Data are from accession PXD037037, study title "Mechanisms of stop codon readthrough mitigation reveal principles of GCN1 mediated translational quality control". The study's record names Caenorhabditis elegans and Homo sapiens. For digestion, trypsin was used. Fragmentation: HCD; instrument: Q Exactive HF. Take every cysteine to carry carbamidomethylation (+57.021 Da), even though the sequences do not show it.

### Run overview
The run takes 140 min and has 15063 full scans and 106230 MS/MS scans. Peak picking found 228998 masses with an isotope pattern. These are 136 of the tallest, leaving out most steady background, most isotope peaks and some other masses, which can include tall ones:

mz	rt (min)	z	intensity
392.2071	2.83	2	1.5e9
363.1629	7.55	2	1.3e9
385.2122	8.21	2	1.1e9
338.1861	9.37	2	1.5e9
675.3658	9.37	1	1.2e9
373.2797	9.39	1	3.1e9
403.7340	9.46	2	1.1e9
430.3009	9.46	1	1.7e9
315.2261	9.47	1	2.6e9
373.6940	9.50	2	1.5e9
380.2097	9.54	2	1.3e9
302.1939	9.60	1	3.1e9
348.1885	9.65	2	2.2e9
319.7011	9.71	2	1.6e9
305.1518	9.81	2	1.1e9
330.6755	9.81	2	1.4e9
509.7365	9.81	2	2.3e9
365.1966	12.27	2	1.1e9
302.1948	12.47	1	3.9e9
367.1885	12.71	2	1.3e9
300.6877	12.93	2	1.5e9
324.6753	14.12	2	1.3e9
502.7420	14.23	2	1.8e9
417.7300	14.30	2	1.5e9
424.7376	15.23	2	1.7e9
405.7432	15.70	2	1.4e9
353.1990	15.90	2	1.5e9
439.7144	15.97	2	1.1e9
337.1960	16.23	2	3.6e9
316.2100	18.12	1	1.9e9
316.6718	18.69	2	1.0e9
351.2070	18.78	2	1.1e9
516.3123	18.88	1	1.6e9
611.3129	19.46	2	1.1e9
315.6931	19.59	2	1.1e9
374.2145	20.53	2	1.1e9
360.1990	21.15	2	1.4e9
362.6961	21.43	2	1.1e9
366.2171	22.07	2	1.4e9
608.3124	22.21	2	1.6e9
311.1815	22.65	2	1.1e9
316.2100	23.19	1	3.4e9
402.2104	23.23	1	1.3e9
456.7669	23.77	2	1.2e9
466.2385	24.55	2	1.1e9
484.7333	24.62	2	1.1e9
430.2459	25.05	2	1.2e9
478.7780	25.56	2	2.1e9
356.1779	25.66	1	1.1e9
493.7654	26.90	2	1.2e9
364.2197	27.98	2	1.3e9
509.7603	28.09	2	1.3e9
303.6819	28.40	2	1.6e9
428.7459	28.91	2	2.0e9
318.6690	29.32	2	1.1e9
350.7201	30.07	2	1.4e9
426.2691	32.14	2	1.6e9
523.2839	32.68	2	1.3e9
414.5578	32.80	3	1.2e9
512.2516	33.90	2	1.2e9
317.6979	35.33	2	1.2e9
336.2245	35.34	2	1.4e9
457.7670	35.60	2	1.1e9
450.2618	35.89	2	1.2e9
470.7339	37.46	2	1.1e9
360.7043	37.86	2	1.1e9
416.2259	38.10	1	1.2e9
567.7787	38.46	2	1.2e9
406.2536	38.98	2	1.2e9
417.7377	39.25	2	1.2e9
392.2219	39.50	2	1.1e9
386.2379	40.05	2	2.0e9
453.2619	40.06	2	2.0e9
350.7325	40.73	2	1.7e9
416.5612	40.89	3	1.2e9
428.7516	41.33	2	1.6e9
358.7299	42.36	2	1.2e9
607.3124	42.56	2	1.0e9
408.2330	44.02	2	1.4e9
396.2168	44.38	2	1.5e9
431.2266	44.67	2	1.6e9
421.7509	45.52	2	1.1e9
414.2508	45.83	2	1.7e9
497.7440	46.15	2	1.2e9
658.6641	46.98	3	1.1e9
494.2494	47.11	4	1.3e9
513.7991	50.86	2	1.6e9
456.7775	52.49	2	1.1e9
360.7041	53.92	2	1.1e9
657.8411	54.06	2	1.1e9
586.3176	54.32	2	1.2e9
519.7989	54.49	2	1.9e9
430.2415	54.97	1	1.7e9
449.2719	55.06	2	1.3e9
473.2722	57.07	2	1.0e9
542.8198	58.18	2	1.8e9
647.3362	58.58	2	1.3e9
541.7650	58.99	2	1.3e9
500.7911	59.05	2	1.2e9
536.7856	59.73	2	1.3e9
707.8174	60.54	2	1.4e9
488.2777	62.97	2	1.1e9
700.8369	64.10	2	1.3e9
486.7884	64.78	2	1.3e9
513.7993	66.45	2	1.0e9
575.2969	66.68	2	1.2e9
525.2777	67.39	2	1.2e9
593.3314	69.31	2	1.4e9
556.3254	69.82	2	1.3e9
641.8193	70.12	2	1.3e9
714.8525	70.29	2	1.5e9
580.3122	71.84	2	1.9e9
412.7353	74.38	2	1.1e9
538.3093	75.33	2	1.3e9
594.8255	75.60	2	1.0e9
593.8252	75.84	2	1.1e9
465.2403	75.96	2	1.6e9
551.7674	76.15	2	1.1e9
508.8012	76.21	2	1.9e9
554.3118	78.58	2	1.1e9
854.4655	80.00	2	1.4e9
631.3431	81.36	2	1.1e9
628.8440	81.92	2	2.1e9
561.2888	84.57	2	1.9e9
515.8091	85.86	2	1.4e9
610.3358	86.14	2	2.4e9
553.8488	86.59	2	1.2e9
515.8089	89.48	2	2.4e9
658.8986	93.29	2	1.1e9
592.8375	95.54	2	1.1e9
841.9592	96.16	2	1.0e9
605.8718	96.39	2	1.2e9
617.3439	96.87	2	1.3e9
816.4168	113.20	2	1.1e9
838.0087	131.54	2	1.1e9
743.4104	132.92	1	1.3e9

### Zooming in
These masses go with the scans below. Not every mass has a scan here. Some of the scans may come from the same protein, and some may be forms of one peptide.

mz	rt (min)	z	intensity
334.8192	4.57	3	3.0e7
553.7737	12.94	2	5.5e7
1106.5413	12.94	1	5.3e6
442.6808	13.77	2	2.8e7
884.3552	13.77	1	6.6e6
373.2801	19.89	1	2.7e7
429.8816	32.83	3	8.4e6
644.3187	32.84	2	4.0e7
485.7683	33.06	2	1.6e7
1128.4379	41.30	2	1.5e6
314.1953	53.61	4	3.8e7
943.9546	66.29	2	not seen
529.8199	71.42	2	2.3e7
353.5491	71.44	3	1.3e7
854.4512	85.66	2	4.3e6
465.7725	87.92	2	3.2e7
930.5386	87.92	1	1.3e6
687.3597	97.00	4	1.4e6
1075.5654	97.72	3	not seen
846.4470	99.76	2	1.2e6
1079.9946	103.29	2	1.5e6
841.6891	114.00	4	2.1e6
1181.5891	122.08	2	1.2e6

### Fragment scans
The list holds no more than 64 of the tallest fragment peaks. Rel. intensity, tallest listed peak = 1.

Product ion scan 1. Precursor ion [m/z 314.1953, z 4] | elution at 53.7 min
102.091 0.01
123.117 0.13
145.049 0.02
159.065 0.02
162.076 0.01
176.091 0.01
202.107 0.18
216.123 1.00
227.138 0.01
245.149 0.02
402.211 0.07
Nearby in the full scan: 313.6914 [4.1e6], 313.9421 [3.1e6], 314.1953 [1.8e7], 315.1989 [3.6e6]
Peak assignments: no assignments
Call: no reliable match

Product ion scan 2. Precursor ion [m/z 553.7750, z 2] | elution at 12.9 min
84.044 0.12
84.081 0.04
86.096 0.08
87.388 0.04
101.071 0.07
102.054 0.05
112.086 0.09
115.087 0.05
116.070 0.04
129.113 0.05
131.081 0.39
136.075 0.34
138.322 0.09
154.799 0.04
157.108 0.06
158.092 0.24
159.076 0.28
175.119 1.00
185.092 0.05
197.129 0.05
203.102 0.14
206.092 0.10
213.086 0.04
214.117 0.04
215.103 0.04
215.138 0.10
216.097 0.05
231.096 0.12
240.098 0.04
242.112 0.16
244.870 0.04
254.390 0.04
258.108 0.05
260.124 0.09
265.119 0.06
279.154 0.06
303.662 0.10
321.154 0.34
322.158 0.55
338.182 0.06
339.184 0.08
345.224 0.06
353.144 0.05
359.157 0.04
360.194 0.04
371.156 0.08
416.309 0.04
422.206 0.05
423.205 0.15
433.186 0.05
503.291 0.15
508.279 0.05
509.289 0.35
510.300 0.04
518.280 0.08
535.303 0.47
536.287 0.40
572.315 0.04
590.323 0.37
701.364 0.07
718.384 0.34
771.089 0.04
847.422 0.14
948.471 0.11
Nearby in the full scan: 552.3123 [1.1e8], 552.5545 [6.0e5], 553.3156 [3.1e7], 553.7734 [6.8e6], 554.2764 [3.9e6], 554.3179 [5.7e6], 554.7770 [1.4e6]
Peak assignments:
84.044 immonium E-H2O
86.096 immonium L/I
101.071 immonium Q
102.054 immonium E
112.086 immonium R-NH3
129.113 immonium R
131.081 a2
157.108 y1-H2O
158.092 y1-NH3
159.076 b2
175.119 y1
203.102 int. TE-CO
213.086 int. TE-H2O
216.097 int. QS
231.096 int. TE
240.098 int. EQ-H2O
242.112 b3-H2O
258.108 int. EQ
260.124 b3
345.224 y3
359.157 int. TEQ
371.156 b4-H2O
503.291 y5
572.315 y6-H2O
590.323 y6
718.384 y7
847.422 y8
948.471 y9
Call: SATEQSGTGIR [99%]

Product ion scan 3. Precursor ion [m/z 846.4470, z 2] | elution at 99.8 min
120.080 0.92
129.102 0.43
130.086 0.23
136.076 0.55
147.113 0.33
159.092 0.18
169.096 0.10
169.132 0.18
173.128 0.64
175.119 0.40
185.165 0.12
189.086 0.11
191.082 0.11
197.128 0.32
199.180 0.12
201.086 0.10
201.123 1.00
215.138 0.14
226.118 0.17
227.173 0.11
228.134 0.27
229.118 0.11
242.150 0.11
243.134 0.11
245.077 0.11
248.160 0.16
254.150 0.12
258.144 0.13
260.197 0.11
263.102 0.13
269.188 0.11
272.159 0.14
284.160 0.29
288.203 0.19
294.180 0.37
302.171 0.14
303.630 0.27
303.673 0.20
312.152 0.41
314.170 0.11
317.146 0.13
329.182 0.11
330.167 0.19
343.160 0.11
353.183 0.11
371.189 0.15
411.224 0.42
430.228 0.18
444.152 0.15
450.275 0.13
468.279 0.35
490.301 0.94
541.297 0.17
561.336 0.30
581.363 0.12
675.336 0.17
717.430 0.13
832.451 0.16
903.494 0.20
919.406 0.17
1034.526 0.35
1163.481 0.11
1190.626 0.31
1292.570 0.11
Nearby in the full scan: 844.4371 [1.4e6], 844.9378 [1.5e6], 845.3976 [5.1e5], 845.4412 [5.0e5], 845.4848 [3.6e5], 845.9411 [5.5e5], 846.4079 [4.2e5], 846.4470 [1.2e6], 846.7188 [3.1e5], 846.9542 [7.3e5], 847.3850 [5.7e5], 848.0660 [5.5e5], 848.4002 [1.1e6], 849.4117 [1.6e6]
Peak assignments:
120.080 immonium F
129.102 y1-H2O
130.086 y1-NH3
147.113 y1
169.096 int. AP
169.132 int. PV-CO
173.128 a2
189.086 int. TS
197.128 int. PV
201.123 b2
228.134 int. GVA
258.144 int. SLG
284.160 b3-H2O
294.180 y2
302.171 b3
343.160 int. ADGV
371.189 b4-H2O
490.301 y4
541.297 b6-H2O
561.336 y5
717.430 y7
832.451 y8
903.494 y9
1034.526 y10
1190.626 y12
Call: TVTSLGVMADGVAPVFK [90%]

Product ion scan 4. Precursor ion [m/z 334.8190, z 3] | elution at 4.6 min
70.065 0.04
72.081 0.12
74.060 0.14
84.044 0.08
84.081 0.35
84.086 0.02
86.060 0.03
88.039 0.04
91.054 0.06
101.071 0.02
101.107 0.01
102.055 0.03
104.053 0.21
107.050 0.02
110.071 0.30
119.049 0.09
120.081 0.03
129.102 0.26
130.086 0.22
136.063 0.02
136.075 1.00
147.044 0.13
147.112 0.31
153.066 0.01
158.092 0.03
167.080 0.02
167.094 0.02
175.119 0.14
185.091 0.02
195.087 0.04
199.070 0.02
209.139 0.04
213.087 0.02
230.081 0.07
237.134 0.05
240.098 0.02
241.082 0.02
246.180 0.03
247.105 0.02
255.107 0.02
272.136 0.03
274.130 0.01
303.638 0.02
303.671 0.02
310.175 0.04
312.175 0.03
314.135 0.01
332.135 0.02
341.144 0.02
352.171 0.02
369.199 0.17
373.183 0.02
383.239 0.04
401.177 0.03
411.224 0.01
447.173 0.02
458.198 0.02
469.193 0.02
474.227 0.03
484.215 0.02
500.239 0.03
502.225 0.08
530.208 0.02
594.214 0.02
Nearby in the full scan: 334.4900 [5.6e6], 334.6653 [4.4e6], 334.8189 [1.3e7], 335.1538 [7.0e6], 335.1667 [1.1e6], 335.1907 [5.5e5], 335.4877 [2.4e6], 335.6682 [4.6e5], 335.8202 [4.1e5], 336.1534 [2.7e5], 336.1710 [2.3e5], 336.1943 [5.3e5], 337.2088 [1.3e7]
Peak assignments: no assignments
Call: unassigned

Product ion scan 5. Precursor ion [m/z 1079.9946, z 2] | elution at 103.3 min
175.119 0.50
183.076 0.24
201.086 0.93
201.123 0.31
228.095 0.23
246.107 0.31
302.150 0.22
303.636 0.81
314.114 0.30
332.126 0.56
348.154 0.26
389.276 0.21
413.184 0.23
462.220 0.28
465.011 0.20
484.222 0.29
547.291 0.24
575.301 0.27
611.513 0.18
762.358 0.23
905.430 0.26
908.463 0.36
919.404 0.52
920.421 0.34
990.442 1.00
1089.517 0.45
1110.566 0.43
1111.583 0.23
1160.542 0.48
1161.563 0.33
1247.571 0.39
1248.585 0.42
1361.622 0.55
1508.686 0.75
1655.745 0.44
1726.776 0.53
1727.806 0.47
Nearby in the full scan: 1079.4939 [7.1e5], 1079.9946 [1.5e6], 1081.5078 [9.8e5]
Peak assignments: no assignments
Call: unknown

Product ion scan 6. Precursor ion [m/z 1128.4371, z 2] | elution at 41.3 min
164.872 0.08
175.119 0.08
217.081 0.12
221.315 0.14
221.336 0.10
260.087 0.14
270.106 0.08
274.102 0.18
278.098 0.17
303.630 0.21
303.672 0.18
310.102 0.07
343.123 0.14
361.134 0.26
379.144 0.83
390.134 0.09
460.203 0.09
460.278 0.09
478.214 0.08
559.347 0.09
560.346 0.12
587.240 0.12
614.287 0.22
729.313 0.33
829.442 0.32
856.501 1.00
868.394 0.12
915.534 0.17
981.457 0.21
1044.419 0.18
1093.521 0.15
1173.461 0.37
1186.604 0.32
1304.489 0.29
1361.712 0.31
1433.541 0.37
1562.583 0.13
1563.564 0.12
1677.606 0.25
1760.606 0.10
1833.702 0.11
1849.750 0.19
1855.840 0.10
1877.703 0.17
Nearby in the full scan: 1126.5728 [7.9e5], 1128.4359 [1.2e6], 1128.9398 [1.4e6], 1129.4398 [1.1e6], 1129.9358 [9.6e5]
Peak assignments:
217.081 int. TD
260.087 y3-H2O
274.102 int. TN[+0.9840]G
278.098 y3
361.134 y4-H2O
379.144 y4
390.134 int. EEM
460.203 y5-H2O
478.214 y5
587.240 b11++
614.287 b6
729.313 b7
1044.419 b10
1173.461 b11
1304.489 b12
1433.541 b13
1562.583 b14
1677.606 b15
Call: RSGPTDDGEEEMEEDTVTN[+0.9840]GS [95%]

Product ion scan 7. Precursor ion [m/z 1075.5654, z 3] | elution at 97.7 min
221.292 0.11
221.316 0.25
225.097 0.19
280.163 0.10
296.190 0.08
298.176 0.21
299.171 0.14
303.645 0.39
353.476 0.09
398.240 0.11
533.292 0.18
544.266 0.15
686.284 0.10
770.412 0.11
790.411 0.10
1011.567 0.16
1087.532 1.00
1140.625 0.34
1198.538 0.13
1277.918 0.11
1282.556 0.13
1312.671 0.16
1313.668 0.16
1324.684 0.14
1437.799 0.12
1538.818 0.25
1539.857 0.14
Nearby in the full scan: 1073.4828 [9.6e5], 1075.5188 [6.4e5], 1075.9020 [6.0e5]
Peak assignments:
544.266 y10++
1011.567 b9
1087.532 y10
1140.625 b10
1324.684 b12
1437.799 b13
1538.818 b14
Call: RLGLESEILEPSITPVTSTIPPTSTSNQQK isolated at M+1 [60%] / another sequence or form [40%]

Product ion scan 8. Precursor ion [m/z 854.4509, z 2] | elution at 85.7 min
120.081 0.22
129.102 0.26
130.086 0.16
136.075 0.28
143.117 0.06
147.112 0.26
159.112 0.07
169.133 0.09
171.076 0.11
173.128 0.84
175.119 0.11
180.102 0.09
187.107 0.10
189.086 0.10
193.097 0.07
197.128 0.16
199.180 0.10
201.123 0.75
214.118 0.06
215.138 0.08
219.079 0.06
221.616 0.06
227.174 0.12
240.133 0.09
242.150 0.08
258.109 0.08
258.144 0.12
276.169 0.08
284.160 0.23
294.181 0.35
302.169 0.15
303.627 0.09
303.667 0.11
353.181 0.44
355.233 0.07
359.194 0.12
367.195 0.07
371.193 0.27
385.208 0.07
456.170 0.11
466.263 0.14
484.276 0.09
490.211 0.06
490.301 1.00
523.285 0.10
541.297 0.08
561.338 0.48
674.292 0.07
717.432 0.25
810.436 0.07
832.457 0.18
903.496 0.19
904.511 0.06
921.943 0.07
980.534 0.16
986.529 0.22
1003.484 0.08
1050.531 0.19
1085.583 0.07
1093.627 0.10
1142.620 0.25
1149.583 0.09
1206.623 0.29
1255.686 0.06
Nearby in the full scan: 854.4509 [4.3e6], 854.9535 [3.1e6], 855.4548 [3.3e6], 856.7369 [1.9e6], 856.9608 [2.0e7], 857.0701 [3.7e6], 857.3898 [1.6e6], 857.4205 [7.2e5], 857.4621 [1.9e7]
Compared with scan 3, this peptide measures about 16.01 Da heavier. Recurring here: scan 3's b3, y1, y2, y4, y5, y7, y8 and y9. Shifted by that mass: scan 3's y10 to 1050.531, y12 to 1206.623.
Peak assignments:
120.081 immonium F
129.102 y1-H2O
130.086 y1-NH3
147.112 y1
169.133 int. PV-CO
171.076 int. TS-H2O
173.128 a2
189.086 int. TS
197.128 int. PV
201.123 b2
219.079 int. M[+15.9949]A
240.133 int. SLG-H2O
258.144 int. SLG
276.169 y2-H2O
284.160 b3-H2O
294.181 y2
302.169 b3
359.194 int. TSLG
371.193 b4-H2O
484.276 b5-H2O
490.301 y4
541.297 b6-H2O
561.338 y5
717.432 y7
832.457 y8
903.496 y9
986.529 y10-CH4SO
1050.531 y10
1142.620 y12-CH4SO
1149.583 y11
1206.623 y12
Call: TVTSLGVM[+15.9949]ADGVAPVFK [99%]

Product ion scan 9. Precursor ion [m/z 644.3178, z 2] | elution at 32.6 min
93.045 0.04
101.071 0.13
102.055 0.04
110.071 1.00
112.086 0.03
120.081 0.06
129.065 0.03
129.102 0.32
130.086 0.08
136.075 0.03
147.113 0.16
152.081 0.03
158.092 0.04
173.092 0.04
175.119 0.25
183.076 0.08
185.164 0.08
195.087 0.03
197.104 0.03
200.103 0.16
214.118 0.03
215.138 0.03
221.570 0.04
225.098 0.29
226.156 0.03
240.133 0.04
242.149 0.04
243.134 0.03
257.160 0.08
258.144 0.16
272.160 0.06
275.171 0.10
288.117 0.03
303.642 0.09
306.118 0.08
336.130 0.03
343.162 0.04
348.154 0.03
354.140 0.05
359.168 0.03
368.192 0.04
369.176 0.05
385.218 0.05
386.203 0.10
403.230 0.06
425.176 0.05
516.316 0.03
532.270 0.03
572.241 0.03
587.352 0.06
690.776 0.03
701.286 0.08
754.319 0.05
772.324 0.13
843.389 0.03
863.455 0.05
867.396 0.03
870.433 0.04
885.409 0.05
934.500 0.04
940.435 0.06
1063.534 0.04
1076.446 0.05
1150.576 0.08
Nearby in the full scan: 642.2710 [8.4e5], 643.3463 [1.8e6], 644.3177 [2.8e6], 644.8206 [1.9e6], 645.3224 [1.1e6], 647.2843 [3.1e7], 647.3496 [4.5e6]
Peak assignments:
101.071 immonium Q
102.055 immonium E
110.071 immonium H
120.081 immonium F
129.102 y1-H2O
130.086 y1-NH3
147.113 y1
197.104 a2
225.098 b2
242.149 int. LQ
257.160 y2-H2O
258.144 y2-NH3
275.171 y2
288.117 int. SEA
336.130 b3-H2O
348.154 int. EAF
354.140 b3
385.218 y3-H2O
386.203 y3-NH3
403.230 y3
425.176 b4
516.316 y4
532.270 y9++
572.241 b5
587.352 y5
701.286 b6
754.319 b7-H2O
772.324 b7
863.455 y7
867.396 b8-H2O
885.409 b8
934.500 y8
1063.534 y9
1150.576 y10
Call: HSEAFEALQQK [99%]

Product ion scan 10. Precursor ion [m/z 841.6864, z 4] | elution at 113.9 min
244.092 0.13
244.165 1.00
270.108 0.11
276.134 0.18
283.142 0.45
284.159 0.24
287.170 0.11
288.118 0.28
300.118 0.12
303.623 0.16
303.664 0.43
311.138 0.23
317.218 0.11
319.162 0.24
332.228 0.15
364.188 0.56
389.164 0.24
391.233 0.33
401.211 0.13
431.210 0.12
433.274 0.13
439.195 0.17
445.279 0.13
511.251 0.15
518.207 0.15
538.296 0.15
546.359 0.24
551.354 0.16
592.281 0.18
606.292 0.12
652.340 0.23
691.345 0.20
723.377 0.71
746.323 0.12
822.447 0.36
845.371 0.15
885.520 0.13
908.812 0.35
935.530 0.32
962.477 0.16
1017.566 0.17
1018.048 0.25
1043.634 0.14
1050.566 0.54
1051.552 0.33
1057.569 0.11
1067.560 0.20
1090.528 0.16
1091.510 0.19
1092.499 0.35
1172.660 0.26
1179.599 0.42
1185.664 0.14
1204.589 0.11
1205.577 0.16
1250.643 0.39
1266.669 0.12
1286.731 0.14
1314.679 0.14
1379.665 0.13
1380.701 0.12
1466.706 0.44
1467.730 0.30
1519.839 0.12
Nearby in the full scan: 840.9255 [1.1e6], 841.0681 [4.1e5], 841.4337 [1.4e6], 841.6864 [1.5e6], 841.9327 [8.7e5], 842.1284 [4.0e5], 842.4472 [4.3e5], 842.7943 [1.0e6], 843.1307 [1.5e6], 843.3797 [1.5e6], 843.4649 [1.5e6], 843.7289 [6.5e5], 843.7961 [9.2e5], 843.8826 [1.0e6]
Peak assignments:
332.228 y3
364.188 b3
433.274 y4
511.251 b4
546.359 y5
1018.048 y20++
1043.634 y11
1067.560 y21++
1172.660 y12
1314.679 y25++
1519.839 y15
Call: SIYFQPPSFYVSAQ[+0.9840]DLPHIENGGVAVLTGKK [55%] / SIYFQPPSFYVSAQDLPHIEN[+0.9840]GGVAVLTGKK [15%] / SIYFQPPSFYVSAQDLPHIENGGVAVLTGKK isolated at M+1 [10%] / another sequence or form [20%]

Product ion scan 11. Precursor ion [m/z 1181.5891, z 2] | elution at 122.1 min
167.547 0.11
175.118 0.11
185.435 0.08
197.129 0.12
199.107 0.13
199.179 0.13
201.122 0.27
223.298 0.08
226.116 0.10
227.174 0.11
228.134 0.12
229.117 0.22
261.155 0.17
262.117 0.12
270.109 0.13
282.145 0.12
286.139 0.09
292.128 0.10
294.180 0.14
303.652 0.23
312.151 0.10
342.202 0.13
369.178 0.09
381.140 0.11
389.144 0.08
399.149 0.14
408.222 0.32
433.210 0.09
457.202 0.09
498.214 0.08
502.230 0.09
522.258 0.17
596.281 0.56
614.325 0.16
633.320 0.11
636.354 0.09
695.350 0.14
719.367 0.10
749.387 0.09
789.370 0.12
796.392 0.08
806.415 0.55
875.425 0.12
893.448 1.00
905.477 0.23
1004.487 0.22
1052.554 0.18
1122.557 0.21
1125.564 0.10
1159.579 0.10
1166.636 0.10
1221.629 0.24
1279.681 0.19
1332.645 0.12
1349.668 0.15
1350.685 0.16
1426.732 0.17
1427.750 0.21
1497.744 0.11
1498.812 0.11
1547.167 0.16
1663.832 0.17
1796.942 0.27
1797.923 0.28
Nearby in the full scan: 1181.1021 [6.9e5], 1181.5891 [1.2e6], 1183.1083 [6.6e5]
Peak assignments: no assignments
Call: no reliable match

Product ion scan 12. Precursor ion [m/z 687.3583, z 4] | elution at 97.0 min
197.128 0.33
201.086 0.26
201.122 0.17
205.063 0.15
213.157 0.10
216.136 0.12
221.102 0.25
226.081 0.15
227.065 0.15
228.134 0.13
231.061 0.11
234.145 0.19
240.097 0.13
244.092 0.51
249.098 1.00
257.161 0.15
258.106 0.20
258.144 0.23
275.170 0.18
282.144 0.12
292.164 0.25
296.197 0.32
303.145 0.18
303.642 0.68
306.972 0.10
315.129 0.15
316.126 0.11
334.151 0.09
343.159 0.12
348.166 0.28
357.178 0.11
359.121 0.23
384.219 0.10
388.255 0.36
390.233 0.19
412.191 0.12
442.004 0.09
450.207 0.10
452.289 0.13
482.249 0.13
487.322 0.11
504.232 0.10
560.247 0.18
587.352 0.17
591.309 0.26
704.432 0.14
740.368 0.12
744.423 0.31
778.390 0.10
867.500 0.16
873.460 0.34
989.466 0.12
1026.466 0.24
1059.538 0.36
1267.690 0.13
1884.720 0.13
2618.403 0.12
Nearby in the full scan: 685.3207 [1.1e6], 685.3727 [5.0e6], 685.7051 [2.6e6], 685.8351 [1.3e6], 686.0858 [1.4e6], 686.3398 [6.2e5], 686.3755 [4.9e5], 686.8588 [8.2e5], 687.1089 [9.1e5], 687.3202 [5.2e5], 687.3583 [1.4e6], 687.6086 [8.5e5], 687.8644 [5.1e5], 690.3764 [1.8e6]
Peak assignments:
257.161 y2-H2O
258.144 y2-NH3
275.170 y2
292.164 b2
296.197 int. PVV
315.129 int. DQA
343.159 int. DQV
357.178 int. EQV
388.255 y3
487.322 y4
587.352 b5
744.423 y6
778.390 b14-NH3++
873.460 y7
1059.538 y8
Call: YKPVVLTDDQVDQALWEEQVLQK isolated at M+2 [90%]

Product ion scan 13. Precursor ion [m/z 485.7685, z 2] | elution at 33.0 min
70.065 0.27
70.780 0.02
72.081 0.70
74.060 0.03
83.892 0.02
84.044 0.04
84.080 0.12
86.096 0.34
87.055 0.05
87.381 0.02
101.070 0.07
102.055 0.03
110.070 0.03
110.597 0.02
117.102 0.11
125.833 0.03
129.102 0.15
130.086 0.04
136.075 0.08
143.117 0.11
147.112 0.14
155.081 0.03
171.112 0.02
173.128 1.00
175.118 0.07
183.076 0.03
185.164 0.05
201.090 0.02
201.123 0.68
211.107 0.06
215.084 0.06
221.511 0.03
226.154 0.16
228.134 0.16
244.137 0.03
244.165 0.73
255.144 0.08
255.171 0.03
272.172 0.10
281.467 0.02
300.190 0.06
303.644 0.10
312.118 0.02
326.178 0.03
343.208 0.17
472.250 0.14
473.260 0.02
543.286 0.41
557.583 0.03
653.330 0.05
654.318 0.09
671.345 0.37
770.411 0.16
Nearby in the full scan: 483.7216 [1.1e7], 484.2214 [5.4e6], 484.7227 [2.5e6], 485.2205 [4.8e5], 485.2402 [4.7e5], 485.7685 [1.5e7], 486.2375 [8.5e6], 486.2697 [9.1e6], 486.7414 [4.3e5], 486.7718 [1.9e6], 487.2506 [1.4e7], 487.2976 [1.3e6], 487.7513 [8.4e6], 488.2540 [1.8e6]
Peak assignments:
70.065 immonium P
72.081 immonium V
84.044 immonium E-H2O
86.096 immonium L/I
101.070 immonium Q
102.055 immonium E
173.128 a2
175.118 y1
201.123 b2
228.134 int. VQ
255.144 y2-NH3
272.172 y2
300.190 b3
326.178 y3-NH3
343.208 y3
472.250 y4
543.286 y5
653.330 y6-H2O
654.318 y6-NH3
671.345 y6
770.411 y7
Call: SLVQAEAPR [99%]

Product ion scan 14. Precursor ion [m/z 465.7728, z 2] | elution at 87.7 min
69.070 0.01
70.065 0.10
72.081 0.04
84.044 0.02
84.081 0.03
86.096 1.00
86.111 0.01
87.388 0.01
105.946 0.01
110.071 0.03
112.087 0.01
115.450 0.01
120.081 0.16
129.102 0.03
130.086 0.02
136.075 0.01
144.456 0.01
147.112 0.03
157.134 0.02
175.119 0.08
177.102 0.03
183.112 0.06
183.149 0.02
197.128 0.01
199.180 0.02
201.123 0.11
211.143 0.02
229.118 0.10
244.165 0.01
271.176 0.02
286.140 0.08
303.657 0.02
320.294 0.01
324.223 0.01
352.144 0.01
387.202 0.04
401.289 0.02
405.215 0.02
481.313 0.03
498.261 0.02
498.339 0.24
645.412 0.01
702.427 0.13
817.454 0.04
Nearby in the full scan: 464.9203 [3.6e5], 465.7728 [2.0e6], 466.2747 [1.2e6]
Peak assignments:
70.065 immonium P
86.096 immonium L/I
112.087 immonium R-NH3
120.081 immonium F
175.119 y1
183.149 int. PL-CO
201.123 a2
211.143 int. PL
229.118 b2
271.176 y2-NH3
286.140 b3
401.289 y3
481.313 y4-NH3
498.339 y4
645.412 y5
702.427 y6
817.454 y7
Call: LDGFPLLR [99%]

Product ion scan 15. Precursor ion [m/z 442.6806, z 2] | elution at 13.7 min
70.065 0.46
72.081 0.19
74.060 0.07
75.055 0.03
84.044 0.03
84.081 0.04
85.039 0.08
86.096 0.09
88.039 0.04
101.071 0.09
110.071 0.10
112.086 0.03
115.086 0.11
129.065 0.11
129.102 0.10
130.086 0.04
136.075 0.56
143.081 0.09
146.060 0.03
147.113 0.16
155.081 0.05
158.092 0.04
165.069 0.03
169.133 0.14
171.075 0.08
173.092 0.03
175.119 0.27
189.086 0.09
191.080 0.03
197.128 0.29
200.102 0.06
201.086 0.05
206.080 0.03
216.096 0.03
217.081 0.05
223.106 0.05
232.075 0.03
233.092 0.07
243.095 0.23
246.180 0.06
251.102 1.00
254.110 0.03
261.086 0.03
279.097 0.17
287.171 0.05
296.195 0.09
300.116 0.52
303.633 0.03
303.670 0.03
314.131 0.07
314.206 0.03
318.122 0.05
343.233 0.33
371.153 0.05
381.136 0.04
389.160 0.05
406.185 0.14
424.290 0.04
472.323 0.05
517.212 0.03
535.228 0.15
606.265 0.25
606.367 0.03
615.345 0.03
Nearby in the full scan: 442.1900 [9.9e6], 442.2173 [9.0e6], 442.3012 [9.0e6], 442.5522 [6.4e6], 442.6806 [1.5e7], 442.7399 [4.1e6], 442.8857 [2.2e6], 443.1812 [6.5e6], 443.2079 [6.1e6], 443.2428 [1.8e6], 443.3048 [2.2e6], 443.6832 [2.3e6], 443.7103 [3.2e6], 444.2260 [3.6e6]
Peak assignments:
84.044 immonium E-H2O
88.039 a1
112.086 immonium R-NH3
136.075 immonium Y
158.092 y1-NH3
175.119 y1
251.102 a2
261.086 b2-H2O
279.097 b2
303.633 y5++
318.122 y2-NH3
389.160 y3-NH3
406.185 y3
517.212 y4-H2O
535.228 y4
606.265 y5
Call: DYAEACR [95%]

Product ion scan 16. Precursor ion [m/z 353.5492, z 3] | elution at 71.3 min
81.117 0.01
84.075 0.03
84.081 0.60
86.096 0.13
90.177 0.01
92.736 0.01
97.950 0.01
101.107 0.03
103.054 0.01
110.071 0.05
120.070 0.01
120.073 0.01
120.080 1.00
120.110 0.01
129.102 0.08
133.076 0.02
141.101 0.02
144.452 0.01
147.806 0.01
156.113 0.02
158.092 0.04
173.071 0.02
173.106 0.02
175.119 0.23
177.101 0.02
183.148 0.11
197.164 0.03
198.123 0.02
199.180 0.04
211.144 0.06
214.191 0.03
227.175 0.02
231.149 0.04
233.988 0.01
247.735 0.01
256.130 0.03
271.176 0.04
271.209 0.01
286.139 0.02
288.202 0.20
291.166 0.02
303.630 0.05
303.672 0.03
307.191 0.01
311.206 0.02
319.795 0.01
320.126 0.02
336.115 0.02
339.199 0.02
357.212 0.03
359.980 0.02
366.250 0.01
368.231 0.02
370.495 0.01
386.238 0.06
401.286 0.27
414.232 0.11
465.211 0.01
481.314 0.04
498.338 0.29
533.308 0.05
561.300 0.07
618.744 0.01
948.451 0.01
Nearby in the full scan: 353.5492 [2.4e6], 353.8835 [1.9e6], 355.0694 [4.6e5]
Against scan 14, the neutral mass is about 128.09 Da heavier. Recurring here: scan 14's y1, y3 and y4. Moved by the same mass: that scan's b2 to 357.212 (b3 here), b3 to 414.232 (b4 here).
Peak assignments:
84.081 immonium K-NH3
86.096 immonium L/I
101.107 a1
120.080 immonium F
158.092 y1-NH3
175.119 y1
183.148 int. PL-CO
199.180 int. LL-CO
211.144 int. PL
214.191 a2
227.175 int. LL
271.176 y2-NH3
286.139 int. LDG
288.202 y2
339.199 b3-H2O
357.212 b3
386.238 a4
401.286 y3
414.232 b4
481.314 y4-NH3
498.338 y4
533.308 a5
561.300 b5
Call: KLDGFPLLR [99%]

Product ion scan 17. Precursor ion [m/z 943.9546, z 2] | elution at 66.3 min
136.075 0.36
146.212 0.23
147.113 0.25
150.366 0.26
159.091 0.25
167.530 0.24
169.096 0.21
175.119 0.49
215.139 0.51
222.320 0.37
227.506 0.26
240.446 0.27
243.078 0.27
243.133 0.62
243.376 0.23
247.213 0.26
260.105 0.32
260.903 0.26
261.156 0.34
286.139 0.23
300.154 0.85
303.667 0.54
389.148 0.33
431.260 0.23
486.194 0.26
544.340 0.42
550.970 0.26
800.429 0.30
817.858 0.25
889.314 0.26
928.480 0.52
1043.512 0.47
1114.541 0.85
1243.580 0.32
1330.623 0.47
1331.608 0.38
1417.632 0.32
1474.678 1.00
Peak assignments:
175.119 y1
215.139 a2
243.133 b2
300.154 b3
800.429 y8
928.480 y9
1043.512 y10
1114.541 y11
1243.580 y12
1330.623 y13
1417.632 y14
1474.678 y15
Call: LEGLGSSEADQD[-18.0106]GLASTVR [65%] / LEGLGSSEADQDGLAS[-18.0106]TVR [10%] / LEGLGSSEADQDGLAST[-18.0106]VR [5%] / another sequence or form [20%]

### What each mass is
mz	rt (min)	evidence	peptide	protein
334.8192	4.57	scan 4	not assigned	-
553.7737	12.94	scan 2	SATEQSGTGIR	AIFM1
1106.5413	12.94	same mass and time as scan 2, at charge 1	SATEQSGTGIR	AIFM1
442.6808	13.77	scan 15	DYAEACR	TIMM29
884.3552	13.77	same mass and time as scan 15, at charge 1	DYAEACR	TIMM29
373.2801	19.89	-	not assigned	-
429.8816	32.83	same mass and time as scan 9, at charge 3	HSEAFEALQQK	CKAP4
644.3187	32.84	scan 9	HSEAFEALQQK	CKAP4
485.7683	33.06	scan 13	SLVQAEAPR	TIMM29
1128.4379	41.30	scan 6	RSGPTDDGEEEMEEDTVTN[+0.9840]GS	SNRPA1
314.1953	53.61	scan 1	not assigned	-
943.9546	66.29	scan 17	LEGLGSSEADQD[-18.0106]GLASTVR (site uncertain)	CKAP4
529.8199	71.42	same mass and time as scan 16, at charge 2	KLDGFPLLR	SNRPA1
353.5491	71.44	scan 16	KLDGFPLLR	SNRPA1
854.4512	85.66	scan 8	TVTSLGVM[+15.9949]ADGVAPVFK	WBP4
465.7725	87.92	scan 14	LDGFPLLR	SNRPA1
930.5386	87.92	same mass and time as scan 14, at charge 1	LDGFPLLR	SNRPA1
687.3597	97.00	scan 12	YKPVVLTDDQVDQALWEEQVLQK isolated at M+2	TIMM29
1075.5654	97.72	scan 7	RLGLESEILEPSITPVTSTIPPTSTSNQQK isolated at M+1 (uncertain)	WBP4, if the peptide is right
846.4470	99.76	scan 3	TVTSLGVMADGVAPVFK	WBP4
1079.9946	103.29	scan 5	not assigned	-
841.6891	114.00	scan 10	SIYFQPPSFYVSAQ[+0.9840]DLPHIENGGVAVLTGKK (uncertain)	AIFM1, if the peptide is right
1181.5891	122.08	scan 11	not assigned	-

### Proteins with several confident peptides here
- Scans 6, 14 and 16: 3 peptides of U2 small nuclear ribonucleoprotein A' (SNRPA1, P09661, Homo sapiens). These scans cover residues 56-64 and 235-255 of its 255 residues.
- Scans 9 and 17: 2 peptides of Cytoskeleton-associated protein 4 (CKAP4, Q07065, Homo sapiens). These scans cover residues 395-405 and 455-473 of its 602 residues.
- Scans 12, 13 and 15: 3 peptides of Mitochondrial import inner membrane translocase subunit Tim29 (TIMM29, Q9BSF4, Homo sapiens). These scans cover residues 41-47, 217-239 and 252-260 of its 260 residues.